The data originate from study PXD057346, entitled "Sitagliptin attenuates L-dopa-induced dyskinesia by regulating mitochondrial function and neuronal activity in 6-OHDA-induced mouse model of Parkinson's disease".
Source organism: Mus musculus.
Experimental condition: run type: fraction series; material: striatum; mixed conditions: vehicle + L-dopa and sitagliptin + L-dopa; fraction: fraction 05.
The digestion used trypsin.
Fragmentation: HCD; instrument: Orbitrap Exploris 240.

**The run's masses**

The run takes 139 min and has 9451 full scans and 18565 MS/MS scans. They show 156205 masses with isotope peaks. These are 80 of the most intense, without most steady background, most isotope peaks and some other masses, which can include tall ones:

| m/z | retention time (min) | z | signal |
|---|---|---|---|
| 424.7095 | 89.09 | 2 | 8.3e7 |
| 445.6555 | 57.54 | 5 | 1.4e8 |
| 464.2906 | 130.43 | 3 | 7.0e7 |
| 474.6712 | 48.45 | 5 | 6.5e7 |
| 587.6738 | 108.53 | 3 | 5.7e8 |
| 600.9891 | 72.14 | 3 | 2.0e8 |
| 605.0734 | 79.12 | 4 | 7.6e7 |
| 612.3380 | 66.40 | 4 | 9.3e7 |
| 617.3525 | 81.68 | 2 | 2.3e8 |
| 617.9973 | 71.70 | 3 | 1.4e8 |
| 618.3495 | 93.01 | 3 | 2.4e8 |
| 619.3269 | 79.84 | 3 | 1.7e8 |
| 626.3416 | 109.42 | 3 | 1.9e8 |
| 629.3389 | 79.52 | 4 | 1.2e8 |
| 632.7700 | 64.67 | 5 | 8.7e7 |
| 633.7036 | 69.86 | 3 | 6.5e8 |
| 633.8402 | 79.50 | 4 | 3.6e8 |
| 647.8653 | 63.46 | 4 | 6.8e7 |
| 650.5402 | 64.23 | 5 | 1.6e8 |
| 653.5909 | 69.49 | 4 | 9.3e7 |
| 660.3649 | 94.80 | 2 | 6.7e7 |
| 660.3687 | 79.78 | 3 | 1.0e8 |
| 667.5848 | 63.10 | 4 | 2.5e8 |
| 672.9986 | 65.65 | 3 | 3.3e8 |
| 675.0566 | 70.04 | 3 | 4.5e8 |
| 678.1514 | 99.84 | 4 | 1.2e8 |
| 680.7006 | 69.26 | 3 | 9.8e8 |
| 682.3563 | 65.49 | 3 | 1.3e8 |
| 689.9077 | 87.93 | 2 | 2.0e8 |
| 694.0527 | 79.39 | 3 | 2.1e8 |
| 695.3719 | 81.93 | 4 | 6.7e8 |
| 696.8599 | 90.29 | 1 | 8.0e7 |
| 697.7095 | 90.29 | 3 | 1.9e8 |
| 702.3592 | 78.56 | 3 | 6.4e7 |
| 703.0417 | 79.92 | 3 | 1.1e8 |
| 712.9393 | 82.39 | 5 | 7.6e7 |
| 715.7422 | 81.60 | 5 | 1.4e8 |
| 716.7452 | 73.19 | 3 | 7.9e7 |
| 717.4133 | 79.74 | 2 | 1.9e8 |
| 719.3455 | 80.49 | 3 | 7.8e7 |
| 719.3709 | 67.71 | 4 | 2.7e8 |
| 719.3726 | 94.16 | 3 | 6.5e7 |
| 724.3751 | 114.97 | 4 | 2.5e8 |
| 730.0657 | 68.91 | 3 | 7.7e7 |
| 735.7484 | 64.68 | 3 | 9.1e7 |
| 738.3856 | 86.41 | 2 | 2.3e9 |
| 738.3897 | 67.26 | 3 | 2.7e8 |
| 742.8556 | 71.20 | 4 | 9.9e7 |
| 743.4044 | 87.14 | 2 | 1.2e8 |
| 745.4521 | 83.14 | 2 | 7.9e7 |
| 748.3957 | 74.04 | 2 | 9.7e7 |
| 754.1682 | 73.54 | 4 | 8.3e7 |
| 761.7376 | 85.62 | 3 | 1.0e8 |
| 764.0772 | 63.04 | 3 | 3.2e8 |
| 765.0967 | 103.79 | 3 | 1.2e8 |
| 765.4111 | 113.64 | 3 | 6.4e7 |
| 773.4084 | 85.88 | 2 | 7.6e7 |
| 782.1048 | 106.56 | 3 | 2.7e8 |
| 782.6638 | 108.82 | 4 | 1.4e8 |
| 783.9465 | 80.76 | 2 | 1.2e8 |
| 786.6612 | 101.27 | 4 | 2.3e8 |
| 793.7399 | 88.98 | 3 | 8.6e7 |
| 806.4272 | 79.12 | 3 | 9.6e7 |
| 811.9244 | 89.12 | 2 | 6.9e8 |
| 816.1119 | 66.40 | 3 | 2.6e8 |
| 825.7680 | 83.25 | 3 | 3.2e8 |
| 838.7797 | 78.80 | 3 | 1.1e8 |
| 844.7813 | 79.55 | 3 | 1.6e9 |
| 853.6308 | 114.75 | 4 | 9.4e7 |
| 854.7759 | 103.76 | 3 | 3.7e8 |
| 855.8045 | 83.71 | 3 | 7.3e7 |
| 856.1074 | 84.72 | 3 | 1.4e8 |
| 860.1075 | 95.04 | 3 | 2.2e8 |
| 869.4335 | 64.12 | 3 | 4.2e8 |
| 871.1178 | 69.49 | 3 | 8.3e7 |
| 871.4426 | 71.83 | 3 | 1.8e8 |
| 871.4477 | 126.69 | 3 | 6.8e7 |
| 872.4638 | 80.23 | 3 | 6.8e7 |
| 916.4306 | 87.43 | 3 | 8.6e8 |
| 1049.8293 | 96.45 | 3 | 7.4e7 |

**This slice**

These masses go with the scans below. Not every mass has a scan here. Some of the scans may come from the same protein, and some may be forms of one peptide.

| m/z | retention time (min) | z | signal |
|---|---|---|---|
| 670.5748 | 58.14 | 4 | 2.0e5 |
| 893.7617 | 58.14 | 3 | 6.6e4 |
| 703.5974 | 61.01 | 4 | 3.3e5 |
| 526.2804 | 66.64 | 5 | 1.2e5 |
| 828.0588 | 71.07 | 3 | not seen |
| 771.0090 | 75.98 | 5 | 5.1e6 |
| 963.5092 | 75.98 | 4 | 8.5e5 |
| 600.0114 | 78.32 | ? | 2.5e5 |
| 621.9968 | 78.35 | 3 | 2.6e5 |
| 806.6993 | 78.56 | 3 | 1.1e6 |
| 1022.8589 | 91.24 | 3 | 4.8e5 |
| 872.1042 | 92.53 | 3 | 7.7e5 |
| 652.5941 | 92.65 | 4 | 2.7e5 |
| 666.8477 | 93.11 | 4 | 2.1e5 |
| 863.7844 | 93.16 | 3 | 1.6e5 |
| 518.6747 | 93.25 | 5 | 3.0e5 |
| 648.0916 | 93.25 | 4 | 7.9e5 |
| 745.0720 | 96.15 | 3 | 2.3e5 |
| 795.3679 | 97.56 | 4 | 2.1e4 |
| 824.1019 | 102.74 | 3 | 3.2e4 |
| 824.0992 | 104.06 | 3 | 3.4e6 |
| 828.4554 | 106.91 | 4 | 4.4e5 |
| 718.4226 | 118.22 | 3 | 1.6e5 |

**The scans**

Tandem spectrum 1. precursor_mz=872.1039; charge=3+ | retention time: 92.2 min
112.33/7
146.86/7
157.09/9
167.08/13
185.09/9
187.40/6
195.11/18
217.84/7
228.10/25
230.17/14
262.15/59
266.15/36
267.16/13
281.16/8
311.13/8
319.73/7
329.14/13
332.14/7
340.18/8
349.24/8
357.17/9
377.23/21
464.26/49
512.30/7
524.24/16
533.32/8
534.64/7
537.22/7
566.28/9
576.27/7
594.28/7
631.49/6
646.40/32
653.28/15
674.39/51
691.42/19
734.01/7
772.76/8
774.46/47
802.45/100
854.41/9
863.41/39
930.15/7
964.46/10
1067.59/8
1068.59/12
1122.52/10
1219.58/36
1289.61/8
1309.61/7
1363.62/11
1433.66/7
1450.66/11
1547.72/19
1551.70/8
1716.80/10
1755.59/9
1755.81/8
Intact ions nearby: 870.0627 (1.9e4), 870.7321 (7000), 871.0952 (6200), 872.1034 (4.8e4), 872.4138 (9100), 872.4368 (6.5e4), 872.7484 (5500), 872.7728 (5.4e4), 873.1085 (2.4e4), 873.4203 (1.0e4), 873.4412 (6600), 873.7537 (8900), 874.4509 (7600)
Call: [TMT6plex]-FSPLQPPAPSGSPSATPLEFDSR
Confidence: 99%
Not ruled out: none close
From: Eukaryotic translation initiation factor 4 gamma 3 (Eif4g3, Q80XI3)
Assigned peaks:
  262.15 y2
  524.24 y4
  653.28 y5
  863.41 y7
  964.46 y8
  1122.52 y10
  1219.58 y11
  1363.62 y13
  1450.66 y14
  1547.72 y15
  377.23 b1
  464.26 b2
  674.39 b4
  802.45 b5
  1067.59 b8
  349.24 a1
  533.32 a3
  646.40 a4
  774.46 a5
  157.09 int. SP-CO
  167.08 int. SP-H2O
  185.09 int. SP
  195.11 int. PP
  266.15 int. PPA
  329.14 int. PSGS
  340.18 int. PLE
  357.17 int. PSAT
  230.17 cleaved tag

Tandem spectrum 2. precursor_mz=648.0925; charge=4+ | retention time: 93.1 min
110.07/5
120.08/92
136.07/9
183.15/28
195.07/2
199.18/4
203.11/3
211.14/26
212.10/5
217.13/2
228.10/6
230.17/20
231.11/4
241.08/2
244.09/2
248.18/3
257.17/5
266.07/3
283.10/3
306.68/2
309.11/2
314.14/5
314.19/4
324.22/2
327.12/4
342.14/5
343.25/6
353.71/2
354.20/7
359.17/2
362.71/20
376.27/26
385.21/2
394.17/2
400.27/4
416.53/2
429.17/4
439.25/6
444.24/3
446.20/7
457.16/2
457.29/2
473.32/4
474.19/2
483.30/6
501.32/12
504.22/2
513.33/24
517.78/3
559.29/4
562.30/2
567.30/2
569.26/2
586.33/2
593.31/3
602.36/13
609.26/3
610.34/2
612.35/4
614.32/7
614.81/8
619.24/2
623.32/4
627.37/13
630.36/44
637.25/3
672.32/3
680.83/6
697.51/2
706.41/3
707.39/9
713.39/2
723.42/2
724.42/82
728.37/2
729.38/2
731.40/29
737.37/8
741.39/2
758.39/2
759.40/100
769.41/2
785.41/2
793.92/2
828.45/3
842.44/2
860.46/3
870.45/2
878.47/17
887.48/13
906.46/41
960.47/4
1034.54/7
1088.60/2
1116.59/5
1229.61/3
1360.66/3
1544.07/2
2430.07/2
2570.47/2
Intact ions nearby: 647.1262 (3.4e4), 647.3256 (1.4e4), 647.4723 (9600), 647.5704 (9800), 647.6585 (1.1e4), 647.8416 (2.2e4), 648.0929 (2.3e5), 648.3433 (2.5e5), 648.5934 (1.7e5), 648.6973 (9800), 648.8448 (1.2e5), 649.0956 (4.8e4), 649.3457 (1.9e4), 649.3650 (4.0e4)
Call: [TMT6plex]-LGTEEFPLIDQT[Dehydrated]FYPNHK[TMT6plex]
Confidence: 90%
Not ruled out: none close
From: Synapsin-1 (Syn1, O88935)
Assigned peaks:
  376.27 y1
  513.33 y2
  257.17 y2 2+
  627.37 y3
  314.19 y3 2+
  724.42 y4
  362.71 y4 2+
  887.48 y5
  444.24 y5 2+
  1034.54 y6
  517.78 y6 2+
  559.29 y7 2+
  623.32 y8 2+
  1360.66 y9
  680.83 y9 2+
  737.37 y10 2+
  793.92 y11 2+
  842.44 y12 2+
  343.25 b1
  400.27 b2
  501.32 b3
  630.36 b4
  759.40 b5
  906.46 b6
  1116.59 b8
  610.34 y3-NH3
  706.41 y4-H2O
  707.39 y4-NH3
  354.20 y4-NH3 2+
  870.45 y5-NH3
  614.32 y8-H2O 2+
  614.81 y8-NH3 2+
  672.32 y9-NH3 2+
  728.37 y10-H2O 2+
  785.41 y11-NH3 2+
  483.30 b3-H2O
  612.35 b4-H2O
  741.39 b5-H2O
  473.32 a3
  602.36 a4
  731.40 a5
  878.47 a6
  1088.60 a8
  183.15 int. PL-CO
  203.11 int. T[Dehydrated]F-CO
  211.14 int. PL
  212.10 int. QT[Dehydrated]
  231.11 int. T[Dehydrated]F
  244.09 int. DQ
  309.11 int. DQT[Dehydrated]-H2O
  324.22 int. PLI
  327.12 int. DQT[Dehydrated]
  359.17 int. QT[Dehydrated]F
  394.17 int. T[Dehydrated]FY
  439.25 int. PLID
  474.19 int. DQT[Dehydrated]F
  110.07 immonium H
  120.08 immonium F
  136.07 immonium Y
  230.17 cleaved tag

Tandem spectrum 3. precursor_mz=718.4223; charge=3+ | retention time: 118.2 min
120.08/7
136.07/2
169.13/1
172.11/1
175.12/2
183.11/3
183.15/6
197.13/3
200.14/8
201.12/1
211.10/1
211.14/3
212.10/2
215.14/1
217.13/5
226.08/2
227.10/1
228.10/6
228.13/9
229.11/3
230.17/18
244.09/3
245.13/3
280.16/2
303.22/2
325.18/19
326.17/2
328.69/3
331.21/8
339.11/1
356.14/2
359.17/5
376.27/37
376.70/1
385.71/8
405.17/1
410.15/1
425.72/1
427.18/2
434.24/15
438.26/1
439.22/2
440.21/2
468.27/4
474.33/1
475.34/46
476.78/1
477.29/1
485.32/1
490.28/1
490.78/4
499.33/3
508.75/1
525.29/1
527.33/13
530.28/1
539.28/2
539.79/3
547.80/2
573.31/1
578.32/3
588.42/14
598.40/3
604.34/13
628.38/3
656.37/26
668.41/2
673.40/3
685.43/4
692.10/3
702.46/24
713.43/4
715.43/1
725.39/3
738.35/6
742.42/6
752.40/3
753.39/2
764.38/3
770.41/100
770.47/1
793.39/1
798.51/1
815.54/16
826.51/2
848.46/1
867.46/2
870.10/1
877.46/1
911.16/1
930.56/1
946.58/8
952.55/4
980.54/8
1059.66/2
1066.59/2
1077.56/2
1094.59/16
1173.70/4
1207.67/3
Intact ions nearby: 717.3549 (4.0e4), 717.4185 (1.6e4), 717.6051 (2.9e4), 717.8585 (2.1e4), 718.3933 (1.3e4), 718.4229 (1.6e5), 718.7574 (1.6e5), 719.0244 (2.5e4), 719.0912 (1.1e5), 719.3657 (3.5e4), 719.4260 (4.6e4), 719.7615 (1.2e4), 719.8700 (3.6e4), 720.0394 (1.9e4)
Call: [TMT6plex]-TPVENPLNIMLNIVK[TMT6plex]
Confidence: 99%
Not ruled out: none close
From: Pre-mRNA cleavage complex 2 protein Pcf11 (Pcf11, G3X9Z4)
Assigned peaks:
  376.27 y1
  475.34 y2
  588.42 y3
  702.46 y4
  815.54 y5
  946.58 y6
  1059.66 y7
  1173.70 y8
  331.21 b1
  527.33 b3
  656.37 b4
  770.41 b5
  867.46 b6
  980.54 b7
  1094.59 b8
  1207.67 b9
  685.43 y4-NH3
  798.51 y5-NH3
  752.40 b5-H2O
  753.39 b5-NH3
  1077.56 b8-NH3
  303.22 a1
  499.33 a3
  628.38 a4
  742.42 a5
  952.55 a7
  1066.59 a8
  169.13 int. PV-CO
  183.15 int. PL-CO
  197.13 int. PV
  200.14 int. LN-CO
  201.12 int. VE-CO
  211.10 int. VE-H2O
  211.14 int. PL
  212.10 int. NP
  217.13 int. IM-CO
  226.08 int. EN-H2O
  228.13 int. LN
  229.11 int. VE
  244.09 int. EN
  245.13 int. IM
  325.18 int. NPL
  326.17 int. PVE
  359.17 int. NIM
  438.26 int. PLNI
  439.22 int. NPLN
  440.21 int. PVEN
  230.17 cleaved tag

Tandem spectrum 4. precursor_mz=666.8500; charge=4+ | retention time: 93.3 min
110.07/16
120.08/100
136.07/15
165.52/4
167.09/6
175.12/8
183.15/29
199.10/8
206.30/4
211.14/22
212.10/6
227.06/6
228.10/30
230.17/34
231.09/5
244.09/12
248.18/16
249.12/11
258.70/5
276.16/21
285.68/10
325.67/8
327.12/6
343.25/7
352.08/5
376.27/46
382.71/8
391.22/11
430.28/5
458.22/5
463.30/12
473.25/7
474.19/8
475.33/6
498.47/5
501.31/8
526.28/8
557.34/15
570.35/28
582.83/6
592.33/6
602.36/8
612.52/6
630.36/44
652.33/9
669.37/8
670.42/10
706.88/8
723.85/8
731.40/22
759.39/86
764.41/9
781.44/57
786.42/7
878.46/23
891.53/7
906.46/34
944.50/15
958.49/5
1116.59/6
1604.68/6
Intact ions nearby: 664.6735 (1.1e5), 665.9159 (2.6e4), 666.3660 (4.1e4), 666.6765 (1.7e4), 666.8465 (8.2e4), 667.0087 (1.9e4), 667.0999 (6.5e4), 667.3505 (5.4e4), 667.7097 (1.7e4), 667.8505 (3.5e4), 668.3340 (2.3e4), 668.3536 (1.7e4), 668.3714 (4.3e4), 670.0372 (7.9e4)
Compared with scan 2, the neutral mass is about 75.03 Da heavier. Shared peaks include that scan's b1, b3, b4, b5, b6, b8 and y1.
Call: [TMT6plex]-LGTEEFPLIDQTFYPNH[Carbamidomethyl]K[TMT6plex]
Confidence: 90%
Not ruled out: none close
From: Synapsin-1 (Syn1, O88935)
Assigned peaks:
  376.27 y1
  570.35 y2
  285.68 y2 2+
  781.44 y4
  391.22 y4 2+
  944.50 y5
  343.25 b1
  501.31 b3
  630.36 b4
  759.39 b5
  906.46 b6
  1116.59 b8
  764.41 y4-NH3
  382.71 y4-NH3 2+
  652.33 y8-NH3 2+
  602.36 a4
  731.40 a5
  878.46 a6
  183.15 int. PL-CO
  211.14 int. PL
  212.10 int. PN
  231.09 int. TE
  244.09 int. DQ
  249.12 int. TF
  458.22 int. IDQT
  110.07 immonium H
  120.08 immonium F
  136.07 immonium Y
  230.17 cleaved tag

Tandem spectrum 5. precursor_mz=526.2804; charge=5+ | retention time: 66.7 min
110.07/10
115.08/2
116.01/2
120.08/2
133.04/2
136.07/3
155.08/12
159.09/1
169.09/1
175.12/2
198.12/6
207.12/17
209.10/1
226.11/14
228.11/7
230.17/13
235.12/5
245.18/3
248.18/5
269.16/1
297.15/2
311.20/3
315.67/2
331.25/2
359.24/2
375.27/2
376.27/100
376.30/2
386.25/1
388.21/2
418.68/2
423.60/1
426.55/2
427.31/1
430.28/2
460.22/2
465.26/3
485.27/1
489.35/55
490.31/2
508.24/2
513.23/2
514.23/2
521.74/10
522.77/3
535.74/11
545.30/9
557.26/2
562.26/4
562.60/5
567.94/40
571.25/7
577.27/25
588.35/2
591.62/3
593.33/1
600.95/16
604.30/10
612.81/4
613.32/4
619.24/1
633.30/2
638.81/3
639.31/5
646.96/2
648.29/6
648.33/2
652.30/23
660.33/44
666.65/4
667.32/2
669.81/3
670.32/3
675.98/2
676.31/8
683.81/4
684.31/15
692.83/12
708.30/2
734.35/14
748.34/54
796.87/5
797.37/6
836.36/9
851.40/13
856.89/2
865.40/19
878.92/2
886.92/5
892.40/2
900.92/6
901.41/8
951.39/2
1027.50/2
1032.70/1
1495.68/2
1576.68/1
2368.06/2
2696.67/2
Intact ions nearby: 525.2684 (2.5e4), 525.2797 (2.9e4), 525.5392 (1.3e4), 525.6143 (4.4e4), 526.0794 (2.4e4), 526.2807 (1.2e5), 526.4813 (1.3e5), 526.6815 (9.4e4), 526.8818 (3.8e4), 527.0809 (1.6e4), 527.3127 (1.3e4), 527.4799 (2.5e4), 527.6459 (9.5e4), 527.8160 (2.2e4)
Call: [TMT6plex]-SLDDLRDYC[Carbamidomethyl]QPHAPGALLK[TMT6plex]
Confidence: 99%
Not ruled out: none close
From: L-fucose kinase (Fcsk, Q7TMC8)
Assigned peaks:
  376.27 y1
  489.35 y2
  245.18 y2 2+
  430.28 b2
  545.30 b3
  660.33 b4
  465.26 b6 2+
  522.77 b7 2+
  604.30 b8 2+
  684.31 b9 2+
  1495.68 b10
  748.34 b10 2+
  796.87 b11 2+
  865.40 b12 2+
  577.27 b12 3+
  900.92 b13 2+
  600.95 b13 3+
  633.30 b14 3+
  652.30 b15 3+
  675.98 b16 3+
  359.24 y1-NH3
  1027.50 b7-NH3
  856.89 b12-NH3 2+
  892.40 b13-NH3 2+
  155.08 int. PG
  169.09 int. AP
  198.12 int. QP-CO
  207.12 int. PH-CO
  209.10 int. HA
  226.11 int. QP
  235.12 int. PH
  297.15 int. APGA
  460.22 int. PHAPG
  110.07 immonium H
  133.04 immonium C(cam)
  136.07 immonium Y
  230.17 cleaved tag
  797.37 b11 2+ M+1
  901.41 b13 2+ M+1

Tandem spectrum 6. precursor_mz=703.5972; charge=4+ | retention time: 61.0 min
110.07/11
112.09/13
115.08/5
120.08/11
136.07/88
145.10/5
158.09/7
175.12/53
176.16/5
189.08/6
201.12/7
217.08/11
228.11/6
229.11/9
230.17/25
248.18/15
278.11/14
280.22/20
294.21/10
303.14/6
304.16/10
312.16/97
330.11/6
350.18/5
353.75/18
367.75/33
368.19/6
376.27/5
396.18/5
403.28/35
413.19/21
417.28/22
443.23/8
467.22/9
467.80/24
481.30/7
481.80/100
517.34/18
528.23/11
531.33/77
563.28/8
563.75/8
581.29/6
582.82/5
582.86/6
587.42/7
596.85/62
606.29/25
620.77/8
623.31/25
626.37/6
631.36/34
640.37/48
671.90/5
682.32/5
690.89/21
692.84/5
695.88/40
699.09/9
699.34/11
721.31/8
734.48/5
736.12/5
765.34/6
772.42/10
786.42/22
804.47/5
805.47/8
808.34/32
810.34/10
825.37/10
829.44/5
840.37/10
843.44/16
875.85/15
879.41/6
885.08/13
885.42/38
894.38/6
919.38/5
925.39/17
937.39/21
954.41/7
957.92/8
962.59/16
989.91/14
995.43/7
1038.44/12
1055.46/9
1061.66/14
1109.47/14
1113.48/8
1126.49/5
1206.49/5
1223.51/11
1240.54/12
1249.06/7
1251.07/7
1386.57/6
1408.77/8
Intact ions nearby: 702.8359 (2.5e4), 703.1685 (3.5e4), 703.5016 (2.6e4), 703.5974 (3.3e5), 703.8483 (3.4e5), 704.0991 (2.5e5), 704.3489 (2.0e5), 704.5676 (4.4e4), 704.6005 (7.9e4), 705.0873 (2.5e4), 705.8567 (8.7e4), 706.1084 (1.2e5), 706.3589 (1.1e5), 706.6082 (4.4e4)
Call: [TMT6plex]-K[TMT6plex]FVEVMSEYNATQ[Deamidated]SDYRER
Confidence: 99%
Not ruled out: none close
From: Syntaxin-1A (Stx1a, O35526)
Assigned peaks:
  175.12 y1
  304.16 y2
  623.31 y4
  312.16 y4 2+
  825.37 y6
  413.19 y6 2+
  954.41 y7
  1055.46 y8
  528.23 y8 2+
  1126.49 y9
  563.75 y9 2+
  1240.54 y10
  620.77 y10 2+
  810.34 y13 2+
  875.85 y14 2+
  925.39 y15 2+
  989.91 y16 2+
  587.42 b1
  294.21 b1 2+
  734.48 b2
  367.75 b2 2+
  417.28 b3 2+
  962.59 b4
  481.80 b4 2+
  1061.66 b5
  531.33 b5 2+
  596.85 b6 2+
  640.37 b7 2+
  1408.77 b8
  786.42 b9 2+
  843.44 b10 2+
  158.09 y1-NH3
  443.23 y3-NH3
  606.29 y4-NH3
  721.31 y5-NH3
  808.34 y6-NH3
  937.39 y7-NH3
  1038.44 y8-NH3
  1109.47 y9-NH3
  1223.51 y10-NH3
  1386.57 y11-NH3
  631.36 b7-H2O 2+
  695.88 b8-H2O 2+
  699.09 p-H2O 4+
  699.34 p-NH3 4+
  189.08 int. SE-CO
  201.12 int. VE-CO
  217.08 int. SE
  229.11 int. VE
  278.11 int. YN
  112.09 immonium R-NH3
  120.08 immonium F
  136.07 immonium Y
  230.17 cleaved tag

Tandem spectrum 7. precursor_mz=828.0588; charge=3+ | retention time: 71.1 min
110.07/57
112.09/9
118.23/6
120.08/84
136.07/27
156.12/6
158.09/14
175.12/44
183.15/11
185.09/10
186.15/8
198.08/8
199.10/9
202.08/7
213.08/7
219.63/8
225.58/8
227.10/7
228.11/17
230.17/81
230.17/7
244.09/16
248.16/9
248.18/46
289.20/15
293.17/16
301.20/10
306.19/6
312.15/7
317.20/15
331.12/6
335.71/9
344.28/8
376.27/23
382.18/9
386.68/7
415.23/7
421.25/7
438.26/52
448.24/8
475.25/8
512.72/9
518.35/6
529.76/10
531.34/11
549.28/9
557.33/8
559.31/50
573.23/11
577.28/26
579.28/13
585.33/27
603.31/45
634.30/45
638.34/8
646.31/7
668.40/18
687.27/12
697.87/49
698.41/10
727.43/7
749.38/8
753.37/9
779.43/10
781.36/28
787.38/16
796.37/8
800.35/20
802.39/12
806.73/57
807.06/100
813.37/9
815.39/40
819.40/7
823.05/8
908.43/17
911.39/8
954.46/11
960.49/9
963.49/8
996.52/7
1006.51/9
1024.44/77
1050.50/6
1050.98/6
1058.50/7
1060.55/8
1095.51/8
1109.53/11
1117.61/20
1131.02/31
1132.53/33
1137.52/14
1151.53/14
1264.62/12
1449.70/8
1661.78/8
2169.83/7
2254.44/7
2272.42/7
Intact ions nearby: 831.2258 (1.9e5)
Call: [TMT6plex]-SMEGFQDLLNM[Oxidation]RPDQSNVR
Confidence: 99%
Not ruled out: none close
From: Solute carrier family 12 member 6 (Slc12a6, Q924N4)
Assigned peaks:
  175.12 y1
  475.25 y4
  603.31 y5
  815.39 y7
  787.38 y13 2+
  317.20 b1
  448.24 b2
  577.28 b3
  634.30 b4
  781.36 b5
  1024.44 b7
  1137.52 b8
  158.09 y1-NH3
  954.46 y8-NH3
  289.20 a1
  549.28 a3
  753.37 a5
  1109.53 a8
  806.73 p-CH4SO 3+
  331.12 int. DQS
  112.09 immonium R-NH3
  120.08 immonium F
  230.17 cleaved tag
  807.06 p-CH4SO 3+ M+1

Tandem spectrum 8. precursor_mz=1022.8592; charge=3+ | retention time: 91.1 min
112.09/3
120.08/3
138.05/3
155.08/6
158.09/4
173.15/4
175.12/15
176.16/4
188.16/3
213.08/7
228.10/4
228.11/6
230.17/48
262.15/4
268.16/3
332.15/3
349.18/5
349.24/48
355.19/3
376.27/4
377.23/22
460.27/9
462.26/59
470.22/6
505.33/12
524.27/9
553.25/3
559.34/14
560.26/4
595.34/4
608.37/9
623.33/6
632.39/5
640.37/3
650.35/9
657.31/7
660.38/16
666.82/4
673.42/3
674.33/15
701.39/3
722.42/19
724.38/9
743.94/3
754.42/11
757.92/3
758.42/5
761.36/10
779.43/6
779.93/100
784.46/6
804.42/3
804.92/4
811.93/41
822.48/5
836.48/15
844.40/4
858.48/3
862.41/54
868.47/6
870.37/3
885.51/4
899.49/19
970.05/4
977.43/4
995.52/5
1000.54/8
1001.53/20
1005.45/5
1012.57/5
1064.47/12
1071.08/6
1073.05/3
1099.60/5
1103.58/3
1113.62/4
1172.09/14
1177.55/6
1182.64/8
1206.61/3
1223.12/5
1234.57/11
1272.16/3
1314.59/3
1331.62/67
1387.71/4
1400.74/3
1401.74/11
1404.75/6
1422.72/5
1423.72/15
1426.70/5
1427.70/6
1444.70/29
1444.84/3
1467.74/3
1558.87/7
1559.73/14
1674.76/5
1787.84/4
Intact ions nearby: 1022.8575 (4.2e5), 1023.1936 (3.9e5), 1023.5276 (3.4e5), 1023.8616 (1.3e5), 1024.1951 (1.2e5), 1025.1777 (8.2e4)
Call: [TMT6plex]-FM[Oxidation]VTPTK[TMT6plex]IDDIPGLSDTSPDLSSR
Confidence: 99%
Not ruled out: none close
From: Solute carrier family 12 member 6 (Slc12a6, Q924N4)
Assigned peaks:
  175.12 y1
  262.15 y2
  349.18 y3
  462.26 y4
  674.33 y6
  761.36 y7
  862.41 y8
  977.43 y9
  1064.47 y10
  1177.55 y11
  1234.57 y12
  1331.62 y13
  1444.70 y14
  1559.73 y15
  1674.76 y16
  1787.84 y17
  1073.05 y18 2+
  1172.09 y20 2+
  1272.16 y22 2+
  377.23 b1
  524.27 b2
  623.33 b3
  724.38 b4
  640.37 b7 2+
  754.42 b9 2+
  811.93 b10 2+
  868.47 b11 2+
  158.09 y1-NH3
  332.15 y3-NH3
  560.26 y5-NH3
  657.31 y6-NH3
  844.40 y8-H2O
  1314.59 y13-NH3
  1426.70 y14-H2O
  460.27 b2-CH4SO
  559.34 b3-CH4SO
  660.38 b4-CH4SO
  858.48 b6-CH4SO
  1558.87 b10-CH4SO
  349.24 a1
  595.34 a3
  1001.53 p-CH4SO 3+
  155.08 int. PG
  213.08 int. PD
  268.16 int. IPG
  355.19 int. PGLS
  470.22 int. PGLSD
  701.39 int. K[TMT6plex]IDD
  784.46 int. PTK[TMT6plex]ID
  899.49 int. PTK[TMT6plex]IDD
  112.09 immonium R-NH3
  120.08 immonium F
  230.17 cleaved tag
  1427.70 y14-H2O M+1

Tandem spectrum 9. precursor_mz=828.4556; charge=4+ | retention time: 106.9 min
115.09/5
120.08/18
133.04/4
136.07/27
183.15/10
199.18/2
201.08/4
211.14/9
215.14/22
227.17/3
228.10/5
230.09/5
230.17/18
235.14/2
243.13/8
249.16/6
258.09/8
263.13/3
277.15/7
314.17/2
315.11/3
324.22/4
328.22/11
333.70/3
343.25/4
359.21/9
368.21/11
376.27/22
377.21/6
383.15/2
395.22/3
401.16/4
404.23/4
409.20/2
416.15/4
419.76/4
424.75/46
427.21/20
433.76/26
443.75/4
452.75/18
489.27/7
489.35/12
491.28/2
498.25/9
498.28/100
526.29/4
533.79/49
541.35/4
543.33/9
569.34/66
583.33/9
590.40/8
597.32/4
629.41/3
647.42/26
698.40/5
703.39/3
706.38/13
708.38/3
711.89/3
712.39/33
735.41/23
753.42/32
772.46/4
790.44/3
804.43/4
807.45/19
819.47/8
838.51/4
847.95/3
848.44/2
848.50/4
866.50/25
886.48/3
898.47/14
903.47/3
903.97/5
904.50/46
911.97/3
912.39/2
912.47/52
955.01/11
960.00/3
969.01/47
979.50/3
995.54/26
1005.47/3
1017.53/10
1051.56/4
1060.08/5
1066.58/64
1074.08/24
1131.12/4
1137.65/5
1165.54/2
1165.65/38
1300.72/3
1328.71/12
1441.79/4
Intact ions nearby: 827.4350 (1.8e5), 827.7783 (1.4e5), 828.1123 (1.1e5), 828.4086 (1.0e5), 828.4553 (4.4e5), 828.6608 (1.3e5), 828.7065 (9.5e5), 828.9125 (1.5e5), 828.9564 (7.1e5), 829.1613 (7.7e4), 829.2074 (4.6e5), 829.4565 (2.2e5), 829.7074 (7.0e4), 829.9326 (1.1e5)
Call: [TMT6plex]-LAEYIC[Carbamidomethyl]SK[TMT6plex]PSSELPLLFPC[Carbamidomethyl]GTIK[TMT6plex]
Confidence: 99%
Not ruled out: none close
From: Uroporphyrinogen-III synthase (Uros, P51163)
Assigned peaks:
  376.27 y1
  489.35 y2
  590.40 y3
  647.42 y4
  807.45 y5
  404.23 y5 2+
  904.50 y6
  452.75 y6 2+
  1051.56 y7
  526.29 y7 2+
  343.25 b1
  543.33 b3
  706.38 b4
  819.47 b5
  979.50 b6
  712.39 b8 2+
  804.43 b10 2+
  847.95 b11 2+
  912.47 b12 2+
  969.01 b13 2+
  1017.53 b14 2+
  1074.08 b15 2+
  629.41 y4-H2O
  395.22 y5-H2O 2+
  886.48 y6-H2O
  443.75 y6-H2O 2+
  703.39 b8-H2O 2+
  903.47 b12-H2O 2+
  960.00 b13-H2O 2+
  315.11 int. PC[Carbamidomethyl]G
  324.22 int. LPL
  401.16 int. PSSE
  416.15 int. PC[Carbamidomethyl]GT
  427.21 int. SELP
  120.08 immonium F
  133.04 immonium C(cam)
  136.07 immonium Y
  230.17 cleaved tag
  903.97 b12-H2O 2+ M+1

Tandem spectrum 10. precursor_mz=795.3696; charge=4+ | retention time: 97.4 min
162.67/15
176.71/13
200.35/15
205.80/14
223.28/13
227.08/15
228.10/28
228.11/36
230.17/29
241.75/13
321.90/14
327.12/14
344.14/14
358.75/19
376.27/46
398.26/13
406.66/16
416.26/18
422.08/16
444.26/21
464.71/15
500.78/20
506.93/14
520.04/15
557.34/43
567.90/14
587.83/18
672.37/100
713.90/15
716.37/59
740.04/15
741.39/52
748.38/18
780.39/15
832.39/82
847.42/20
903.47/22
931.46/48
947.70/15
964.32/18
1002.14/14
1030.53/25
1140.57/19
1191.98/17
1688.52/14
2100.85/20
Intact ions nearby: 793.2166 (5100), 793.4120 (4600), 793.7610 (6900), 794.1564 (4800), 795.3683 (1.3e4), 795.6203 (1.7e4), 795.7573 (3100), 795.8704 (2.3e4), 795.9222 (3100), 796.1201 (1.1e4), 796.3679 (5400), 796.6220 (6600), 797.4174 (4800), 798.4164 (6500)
Call: [TMT6plex]-DVLDC[Carbamidomethyl]VVDEM[Oxidation]DFSSM[Oxidation]DLDDALRK[TMT6plex]
Confidence: 99%
Not ruled out: none close
From: IQ motif and SEC7 domain-containing protein 2 (Iqsec2, Q5DU25)
Assigned peaks:
  376.27 y1
  358.75 y4 2+
  416.26 y5 2+
  587.83 y8 2+
  748.38 y11 2+
  444.26 b2
  557.34 b3
  672.37 b4
  832.39 b5
  931.46 b6
  1030.53 b7
  716.37 y11-CH4SO 2+
  903.47 a6
  344.14 int. VDE
  230.17 cleaved tag

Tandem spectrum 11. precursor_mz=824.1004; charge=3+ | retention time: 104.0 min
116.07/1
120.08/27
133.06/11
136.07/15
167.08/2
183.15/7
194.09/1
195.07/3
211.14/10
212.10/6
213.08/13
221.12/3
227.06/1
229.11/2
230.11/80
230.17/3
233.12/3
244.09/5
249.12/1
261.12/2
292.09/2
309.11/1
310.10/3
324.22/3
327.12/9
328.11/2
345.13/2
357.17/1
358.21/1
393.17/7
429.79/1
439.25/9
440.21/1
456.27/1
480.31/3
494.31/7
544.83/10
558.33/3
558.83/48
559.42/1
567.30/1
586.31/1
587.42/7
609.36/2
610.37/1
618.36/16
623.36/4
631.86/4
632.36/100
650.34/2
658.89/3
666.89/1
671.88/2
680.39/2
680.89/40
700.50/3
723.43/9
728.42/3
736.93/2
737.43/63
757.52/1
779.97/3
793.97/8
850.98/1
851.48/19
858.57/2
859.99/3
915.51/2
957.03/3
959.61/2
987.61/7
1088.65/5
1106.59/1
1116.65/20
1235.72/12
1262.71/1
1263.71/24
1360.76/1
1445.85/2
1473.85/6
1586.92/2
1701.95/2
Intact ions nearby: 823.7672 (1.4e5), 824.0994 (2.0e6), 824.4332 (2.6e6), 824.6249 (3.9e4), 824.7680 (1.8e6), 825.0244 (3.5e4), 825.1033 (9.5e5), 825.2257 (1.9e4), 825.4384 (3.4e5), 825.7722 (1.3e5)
Call: [TMT6plex]-K[TMT6plex]LGTEEFPLIDQTFYPN
Confidence: 99%
Not ruled out: none close
From: Synapsin-1 (Syn1, O88935)
Assigned peaks:
  133.06 y1
  230.11 y2
  393.17 y3
  587.42 b1
  700.50 b2
  757.52 b3
  858.57 b4
  429.79 b4 2+
  987.61 b5
  494.31 b5 2+
  1116.65 b6
  558.83 b6 2+
  1263.71 b7
  632.36 b7 2+
  1360.76 b8
  680.89 b8 2+
  1473.85 b9
  737.43 b9 2+
  1586.92 b10
  793.97 b10 2+
  1701.95 b11
  851.48 b11 2+
  915.51 b12 2+
  212.10 y2-H2O
  213.08 y2-NH3
  623.36 b7-H2O 2+
  671.88 b8-H2O 2+
  728.42 b9-H2O 2+
  957.03 b13-H2O 2+
  559.42 a1
  959.61 a5
  1088.65 a6
  1235.72 a7
  1445.85 a9
  183.15 int. PL-CO
  211.14 int. PL
  221.12 int. TF-CO
  229.11 int. ID
  233.12 int. YP-CO
  244.09 int. DQ
  249.12 int. TF
  261.12 int. YP
  324.22 int. PLI
  327.12 int. DQT-H2O
  345.13 int. DQT
  357.17 int. IDQ
  358.21 int. FPL
  439.25 int. PLID
  567.30 int. PLIDQ
  120.08 immonium F
  136.07 immonium Y
  230.17 cleaved tag

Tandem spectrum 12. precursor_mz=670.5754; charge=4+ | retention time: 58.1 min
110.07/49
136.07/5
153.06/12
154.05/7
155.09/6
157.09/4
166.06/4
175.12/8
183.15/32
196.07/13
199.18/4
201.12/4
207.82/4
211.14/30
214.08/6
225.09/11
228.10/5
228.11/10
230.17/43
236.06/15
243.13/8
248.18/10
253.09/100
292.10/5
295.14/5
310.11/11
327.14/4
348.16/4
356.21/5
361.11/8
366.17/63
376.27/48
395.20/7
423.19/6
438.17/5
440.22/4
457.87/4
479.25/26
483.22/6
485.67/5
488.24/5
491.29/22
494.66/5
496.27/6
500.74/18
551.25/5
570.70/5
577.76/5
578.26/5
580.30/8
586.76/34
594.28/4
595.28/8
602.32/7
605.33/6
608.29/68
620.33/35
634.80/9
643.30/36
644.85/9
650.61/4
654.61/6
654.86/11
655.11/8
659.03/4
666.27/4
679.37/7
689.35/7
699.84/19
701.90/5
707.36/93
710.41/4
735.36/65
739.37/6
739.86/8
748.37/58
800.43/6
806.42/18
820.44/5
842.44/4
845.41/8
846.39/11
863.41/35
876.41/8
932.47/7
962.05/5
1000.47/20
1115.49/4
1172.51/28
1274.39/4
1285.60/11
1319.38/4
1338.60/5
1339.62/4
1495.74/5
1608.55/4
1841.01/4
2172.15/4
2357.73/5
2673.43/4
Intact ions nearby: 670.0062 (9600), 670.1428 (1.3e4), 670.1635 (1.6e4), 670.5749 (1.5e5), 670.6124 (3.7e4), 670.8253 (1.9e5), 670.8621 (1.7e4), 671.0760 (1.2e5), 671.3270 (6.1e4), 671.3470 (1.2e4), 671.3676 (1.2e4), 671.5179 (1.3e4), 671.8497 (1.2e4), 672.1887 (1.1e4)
Call: DHIIEVVGSSM[Oxidation]PLIGDHQDEDK[TMT6plex]
Confidence: 99%
Not ruled out: none close
From: Synapsin-1 (Syn1, O88935)
Assigned peaks:
  376.27 y1
  491.29 y2
  620.33 y3
  735.36 y4
  863.41 y5
  1000.47 y6
  500.74 y6 2+
  1115.49 y7
  1172.51 y8
  586.76 y8 2+
  1285.60 y9
  643.30 y9 2+
  699.84 y10 2+
  1495.74 y11
  748.37 y11 2+
  253.09 b2
  366.17 b3
  479.25 b4
  608.29 b5
  707.36 b6
  806.42 b7
  602.32 y3-H2O
  845.41 y5-H2O
  846.39 y5-NH3
  577.76 y8-H2O 2+
  634.80 y9-NH3 2+
  739.86 y11-NH3 2+
  348.16 b3-H2O
  689.35 b6-H2O
  932.47 b9-H2O
  225.09 a2
  580.30 a5
  679.37 a6
  157.09 int. VG
  183.15 int. PL-CO
  211.14 int. PL
  243.13 int. IE
  310.11 int. GDH
  356.21 int. IIE
  423.19 int. IGDH
  438.17 int. GDHQ
  496.27 int. PLIGD
  110.07 immonium H
  230.17 cleaved tag
  578.26 y8-H2O 2+ M+1

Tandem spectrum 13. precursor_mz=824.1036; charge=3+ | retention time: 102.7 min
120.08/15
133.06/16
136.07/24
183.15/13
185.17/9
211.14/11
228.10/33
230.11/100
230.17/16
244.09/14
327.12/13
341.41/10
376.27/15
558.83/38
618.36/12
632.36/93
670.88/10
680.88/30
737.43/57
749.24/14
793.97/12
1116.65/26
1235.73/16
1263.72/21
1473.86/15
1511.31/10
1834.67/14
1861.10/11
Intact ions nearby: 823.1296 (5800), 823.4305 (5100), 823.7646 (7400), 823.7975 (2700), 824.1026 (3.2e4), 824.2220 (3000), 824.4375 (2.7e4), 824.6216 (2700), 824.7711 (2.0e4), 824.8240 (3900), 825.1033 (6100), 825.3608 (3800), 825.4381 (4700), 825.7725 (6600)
The same precursor as scan 11. Recurring here: that scan's b7, b7 2+, b8 2+, b9, b9 2+, b10 2+, y1 and y2.
Call: [TMT6plex]-K[TMT6plex]LGTEEFPLIDQTFYPN
Confidence: 90%
Not ruled out: none close
From: Synapsin-1 (Syn1, O88935)
Assigned peaks:
  133.06 y1
  230.11 y2
  1116.65 b6
  558.83 b6 2+
  1263.72 b7
  632.36 b7 2+
  680.88 b8 2+
  1473.86 b9
  737.43 b9 2+
  793.97 b10 2+
  183.15 int. PL-CO
  211.14 int. PL
  244.09 int. DQ
  120.08 immonium F
  136.07 immonium Y
  230.17 cleaved tag

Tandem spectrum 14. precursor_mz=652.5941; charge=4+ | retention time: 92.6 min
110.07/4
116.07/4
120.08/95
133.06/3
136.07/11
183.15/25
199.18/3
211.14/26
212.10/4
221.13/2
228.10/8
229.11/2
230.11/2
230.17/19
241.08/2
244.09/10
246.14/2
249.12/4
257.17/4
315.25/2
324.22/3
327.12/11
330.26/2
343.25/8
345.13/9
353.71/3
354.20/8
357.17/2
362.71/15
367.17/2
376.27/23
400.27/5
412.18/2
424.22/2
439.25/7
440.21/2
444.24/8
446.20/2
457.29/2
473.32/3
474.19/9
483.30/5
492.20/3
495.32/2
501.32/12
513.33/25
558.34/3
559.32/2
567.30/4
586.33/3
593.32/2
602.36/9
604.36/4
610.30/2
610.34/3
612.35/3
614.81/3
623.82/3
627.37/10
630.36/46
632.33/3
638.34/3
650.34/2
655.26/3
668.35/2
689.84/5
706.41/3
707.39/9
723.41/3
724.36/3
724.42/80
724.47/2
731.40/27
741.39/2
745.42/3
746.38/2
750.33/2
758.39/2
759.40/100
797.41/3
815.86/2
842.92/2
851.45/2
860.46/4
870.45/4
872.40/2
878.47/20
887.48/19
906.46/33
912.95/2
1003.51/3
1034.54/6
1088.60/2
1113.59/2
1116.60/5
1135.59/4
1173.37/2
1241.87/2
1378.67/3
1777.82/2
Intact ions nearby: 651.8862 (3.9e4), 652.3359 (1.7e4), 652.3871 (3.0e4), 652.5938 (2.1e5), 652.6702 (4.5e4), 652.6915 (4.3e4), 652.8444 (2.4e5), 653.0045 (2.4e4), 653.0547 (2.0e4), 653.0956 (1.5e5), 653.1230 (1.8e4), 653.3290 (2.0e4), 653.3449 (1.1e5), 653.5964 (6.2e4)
Compared with scan 4, this peptide measures about 57.02 Da lighter. The peaks in common include that scan's b1, b3, b4, b5, b6, b8 and y1. Moved by the same mass, divided by the ion's charge: that scan's y2 to 513.33, y2 2+ to 257.17, y4 to 724.42, y4 2+ to 362.71, y5 to 887.48.
Call: [TMT6plex]-LGTEEFPLIDQTFYPNHK[TMT6plex]
Confidence: 99%
Not ruled out: none close
From: Synapsin-1 (Syn1, O88935)
Assigned peaks:
  376.27 y1
  513.33 y2
  257.17 y2 2+
  627.37 y3
  724.42 y4
  362.71 y4 2+
  887.48 y5
  444.24 y5 2+
  1034.54 y6
  1135.59 y7
  632.33 y8 2+
  1378.67 y9
  689.84 y9 2+
  746.38 y10 2+
  851.45 y12 2+
  343.25 b1
  400.27 b2
  501.32 b3
  630.36 b4
  759.40 b5
  906.46 b6
  1003.51 b7
  1116.60 b8
  495.32 y2-H2O
  610.34 y3-NH3
  706.41 y4-H2O
  707.39 y4-NH3
  354.20 y4-NH3 2+
  870.45 y5-NH3
  623.82 y8-NH3 2+
  483.30 b3-H2O
  612.35 b4-H2O
  741.39 b5-H2O
  315.25 a1
  473.32 a3
  602.36 a4
  731.40 a5
  878.47 a6
  1088.60 a8
  183.15 int. PL-CO
  211.14 int. PL
  212.10 int. PN
  221.13 int. TF-CO
  229.11 int. ID
  230.11 int. QT
  244.09 int. DQ
  249.12 int. TF
  324.22 int. PLI
  327.12 int. DQT-H2O
  345.13 int. DQT
  357.17 int. IDQ
  412.18 int. TFY
  439.25 int. PLID
  492.20 int. DQTF
  567.30 int. PLIDQ
  668.35 int. PLIDQT
  110.07 immonium H
  120.08 immonium F
  136.07 immonium Y
  230.17 cleaved tag

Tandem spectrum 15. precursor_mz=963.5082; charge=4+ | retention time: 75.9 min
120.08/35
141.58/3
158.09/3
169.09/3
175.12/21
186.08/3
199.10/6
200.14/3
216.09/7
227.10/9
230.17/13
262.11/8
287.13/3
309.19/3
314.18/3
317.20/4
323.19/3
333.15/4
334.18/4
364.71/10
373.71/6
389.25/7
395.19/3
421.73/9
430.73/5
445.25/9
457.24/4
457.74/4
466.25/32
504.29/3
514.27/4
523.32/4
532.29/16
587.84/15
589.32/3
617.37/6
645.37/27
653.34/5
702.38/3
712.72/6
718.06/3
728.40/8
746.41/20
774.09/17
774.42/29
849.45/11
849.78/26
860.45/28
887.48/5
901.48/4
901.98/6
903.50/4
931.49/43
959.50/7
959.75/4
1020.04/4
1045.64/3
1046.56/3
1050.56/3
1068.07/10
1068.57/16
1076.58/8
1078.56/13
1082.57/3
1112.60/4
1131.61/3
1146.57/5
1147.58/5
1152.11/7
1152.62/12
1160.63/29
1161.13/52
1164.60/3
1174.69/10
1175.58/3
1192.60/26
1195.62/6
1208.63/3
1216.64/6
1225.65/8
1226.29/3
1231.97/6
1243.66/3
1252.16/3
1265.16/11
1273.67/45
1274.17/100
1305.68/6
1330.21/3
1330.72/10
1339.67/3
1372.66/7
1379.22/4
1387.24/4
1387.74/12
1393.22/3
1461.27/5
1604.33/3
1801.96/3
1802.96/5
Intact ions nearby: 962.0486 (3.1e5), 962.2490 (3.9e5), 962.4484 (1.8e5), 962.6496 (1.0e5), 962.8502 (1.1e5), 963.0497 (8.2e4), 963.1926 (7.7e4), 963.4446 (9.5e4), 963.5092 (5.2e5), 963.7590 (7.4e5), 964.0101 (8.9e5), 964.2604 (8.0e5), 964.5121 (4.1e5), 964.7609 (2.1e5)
Call: [TMT6plex]-SQSLTNAFNLPEPAPPRPSLSQDEVK[TMT6plex]AETIR
Confidence: 99%
Not ruled out: none close
From: Synapsin-1 (Syn1, O88935)
Assigned peaks:
  175.12 y1
  389.25 y3
  589.32 y5
  1045.64 y7
  523.32 y7 2+
  1174.69 y8
  587.84 y8 2+
  1801.96 y14
  901.48 y14 2+
  1076.58 y17 2+
  718.06 y17 3+
  1160.63 y19 2+
  774.09 y19 3+
  1273.67 y21 2+
  849.45 y21 3+
  1330.21 y22 2+
  1387.24 y23 2+
  317.20 b1
  445.25 b2
  532.29 b3
  645.37 b4
  746.41 b5
  860.45 b6
  931.49 b7
  1078.56 b8
  1192.60 b9
  1305.68 b10
  1226.29 b30 3+
  158.09 y1-NH3
  1068.07 y17-NH3 2+
  1152.11 y19-NH3 2+
  1216.64 y20-NH3 2+
  1265.16 y21-NH3 2+
  514.27 b3-H2O
  728.40 b5-H2O
  1175.58 b9-NH3
  1208.63 b21-H2O 2+
  504.29 a3
  617.37 a4
  903.50 a7
  1050.56 a8
  1164.60 a9
  169.09 int. PA
  186.08 int. NA
  199.10 int. PE-CO
  216.09 int. QS
  227.10 int. PE
  262.11 int. FN
  287.13 int. TNA
  333.15 int. NAF
  395.19 int. PEPA
  120.08 immonium F
  230.17 cleaved tag
  774.42 y19 3+ M+1
  849.78 y21 3+ M+1
  901.98 y14 2+ M+1
  1068.57 y17-NH3 2+ M+1
  1152.62 y19-NH3 2+ M+1
  1161.13 y19 2+ M+1
  1274.17 y21 2+ M+1
  1387.74 y23 2+ M+1
  1802.96 y14 M+1

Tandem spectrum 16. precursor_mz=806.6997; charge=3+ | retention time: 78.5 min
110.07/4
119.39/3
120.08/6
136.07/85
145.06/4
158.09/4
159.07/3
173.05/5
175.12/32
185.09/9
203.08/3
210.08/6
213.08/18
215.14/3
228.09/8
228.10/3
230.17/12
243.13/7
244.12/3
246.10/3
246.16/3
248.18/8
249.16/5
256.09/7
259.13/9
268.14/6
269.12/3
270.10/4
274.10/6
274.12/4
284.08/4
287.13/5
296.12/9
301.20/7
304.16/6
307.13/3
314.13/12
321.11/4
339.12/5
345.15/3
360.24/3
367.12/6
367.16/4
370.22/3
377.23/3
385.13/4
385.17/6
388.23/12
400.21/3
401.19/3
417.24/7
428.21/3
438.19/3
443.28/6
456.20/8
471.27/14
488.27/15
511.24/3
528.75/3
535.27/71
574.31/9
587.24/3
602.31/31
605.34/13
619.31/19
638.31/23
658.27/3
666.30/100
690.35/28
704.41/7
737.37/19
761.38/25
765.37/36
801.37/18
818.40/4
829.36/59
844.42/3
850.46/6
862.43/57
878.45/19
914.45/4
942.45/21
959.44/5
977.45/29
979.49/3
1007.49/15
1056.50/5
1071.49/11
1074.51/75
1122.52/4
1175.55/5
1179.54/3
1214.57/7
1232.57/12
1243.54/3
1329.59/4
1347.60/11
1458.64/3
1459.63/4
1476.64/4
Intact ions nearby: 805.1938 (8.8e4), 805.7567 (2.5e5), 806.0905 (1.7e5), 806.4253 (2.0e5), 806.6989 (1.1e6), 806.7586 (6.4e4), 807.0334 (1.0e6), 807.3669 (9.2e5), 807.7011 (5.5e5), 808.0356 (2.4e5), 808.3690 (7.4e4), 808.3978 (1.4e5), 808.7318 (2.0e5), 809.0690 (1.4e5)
Call: [TMT6plex]-ASM[Oxidation]MYLEN[Deamidated]GTPDTAAMALER
Confidence: 99%
Not ruled out: none close
From: Gamma-soluble NSF attachment protein (Napg, Q9CWZ7)
Assigned peaks:
  175.12 y1
  304.16 y2
  417.24 y3
  488.27 y4
  619.31 y5
  690.35 y6
  761.38 y7
  862.43 y8
  977.45 y9
  1074.51 y10
  1175.55 y11
  1232.57 y12
  1347.60 y13
  1476.64 y14
  301.20 b1
  388.23 b2
  535.27 b3
  666.30 b4
  829.36 b5
  942.45 b6
  1071.49 b7
  1243.54 b9
  158.09 y1-NH3
  287.13 y2-NH3
  400.21 y3-NH3
  844.42 y8-H2O
  959.44 y9-H2O
  1056.50 y10-H2O
  528.75 y10-H2O 2+
  1214.57 y12-H2O
  1329.59 y13-H2O
  1458.64 y14-H2O
  370.22 b2-H2O
  471.27 b3-CH4SO
  602.31 b4-CH4SO
  765.37 b5-CH4SO
  878.45 b6-CH4SO
  1007.49 b7-CH4SO
  1122.52 b8-CH4SO
  1179.54 b9-CH4SO
  360.24 a2
  638.31 a4
  801.37 a5
  914.45 a6
  145.06 int. N[Deamidated]G-CO
  159.07 int. GT
  173.05 int. N[Deamidated]G
  185.09 int. PD-CO
  203.08 int. AM
  213.08 int. PD
  215.14 int. LE-CO
  243.13 int. LE
  244.12 int. TAA
  256.09 int. N[Deamidated]GT-H2O
  274.10 int. N[Deamidated]GT
  274.12 int. AAM
  296.12 int. TPD-H2O
  314.13 int. TPD
  345.15 int. AAMA
  385.17 int. PDTA
  456.20 int. PDTAA
  587.24 int. PDTAAM
  136.07 immonium Y
  230.17 cleaved tag
  1459.63 y14-H2O M+1

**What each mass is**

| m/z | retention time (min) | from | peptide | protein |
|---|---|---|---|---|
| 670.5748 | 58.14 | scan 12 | DHIIEVVGSSM[Oxidation]PLIGDHQDEDK[TMT6plex] | Syn1 |
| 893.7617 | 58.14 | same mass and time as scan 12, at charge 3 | DHIIEVVGSSM[Oxidation]PLIGDHQDEDK[TMT6plex] | Syn1 |
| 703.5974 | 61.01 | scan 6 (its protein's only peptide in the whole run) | [TMT6plex]-K[TMT6plex]FVEVMSEYNATQ[Deamidated]SDYRER | Stx1a (rests on one peptide) |
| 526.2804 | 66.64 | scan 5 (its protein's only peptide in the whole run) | [TMT6plex]-SLDDLRDYC[Carbamidomethyl]QPHAPGALLK[TMT6plex] | Fcsk (rests on one peptide) |
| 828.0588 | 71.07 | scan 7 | [TMT6plex]-SMEGFQDLLNM[Oxidation]RPDQSNVR | Slc12a6 |
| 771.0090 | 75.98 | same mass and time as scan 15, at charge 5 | [TMT6plex]-SQSLTNAFNLPEPAPPRPSLSQDEVK[TMT6plex]AETIR | Syn1 |
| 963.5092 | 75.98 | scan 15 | [TMT6plex]-SQSLTNAFNLPEPAPPRPSLSQDEVK[TMT6plex]AETIR | Syn1 |
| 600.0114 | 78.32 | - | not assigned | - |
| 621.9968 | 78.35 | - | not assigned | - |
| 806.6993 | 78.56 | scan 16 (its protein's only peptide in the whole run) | [TMT6plex]-ASM[Oxidation]MYLEN[Deamidated]GTPDTAAMALER | Napg (rests on one peptide) |
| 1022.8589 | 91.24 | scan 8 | [TMT6plex]-FM[Oxidation]VTPTK[TMT6plex]IDDIPGLSDTSPDLSSR | Slc12a6 |
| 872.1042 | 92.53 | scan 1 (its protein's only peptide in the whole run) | [TMT6plex]-FSPLQPPAPSGSPSATPLEFDSR | Eif4g3 (rests on one peptide) |
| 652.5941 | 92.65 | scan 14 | [TMT6plex]-LGTEEFPLIDQTFYPNHK[TMT6plex] | Syn1 |
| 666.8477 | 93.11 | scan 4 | [TMT6plex]-LGTEEFPLIDQTFYPNH[Carbamidomethyl]K[TMT6plex] | Syn1 |
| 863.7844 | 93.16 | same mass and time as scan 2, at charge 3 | [TMT6plex]-LGTEEFPLIDQT[Dehydrated]FYPNHK[TMT6plex] | Syn1 |
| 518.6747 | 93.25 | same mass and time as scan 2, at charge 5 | [TMT6plex]-LGTEEFPLIDQT[Dehydrated]FYPNHK[TMT6plex] | Syn1 |
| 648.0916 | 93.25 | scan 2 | [TMT6plex]-LGTEEFPLIDQT[Dehydrated]FYPNHK[TMT6plex] | Syn1 |
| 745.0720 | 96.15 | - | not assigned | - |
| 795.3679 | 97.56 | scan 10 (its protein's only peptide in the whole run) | [TMT6plex]-DVLDC[Carbamidomethyl]VVDEM[Oxidation]DFSSM[Oxidation]DLDDALRK[TMT6plex] | Iqsec2 (rests on one peptide) |
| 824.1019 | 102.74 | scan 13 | [TMT6plex]-K[TMT6plex]LGTEEFPLIDQTFYPN | Syn1 |
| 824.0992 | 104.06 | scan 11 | [TMT6plex]-K[TMT6plex]LGTEEFPLIDQTFYPN | Syn1 |
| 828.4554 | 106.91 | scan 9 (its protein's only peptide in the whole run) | [TMT6plex]-LAEYIC[Carbamidomethyl]SK[TMT6plex]PSSELPLLFPC[Carbamidomethyl]GTIK[TMT6plex] | Uros (rests on one peptide) |
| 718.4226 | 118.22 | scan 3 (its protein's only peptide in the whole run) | [TMT6plex]-TPVENPLNIMLNIVK[TMT6plex] | Pcf11 (rests on one peptide) |

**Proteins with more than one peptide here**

- Scans 2, 4, 11, 12, 13, 14 and 15: 4 peptides of Synapsin-1 (Syn1, O88935). These scans cover residues 238-256, 382-403 and 664-694 of its 706 residues.
- Scans 7 and 8: 2 peptides of Solute carrier family 12 member 6 (Slc12a6, Q924N4). These scans cover residues 15-38 and 1064-1082 of its 1150 residues.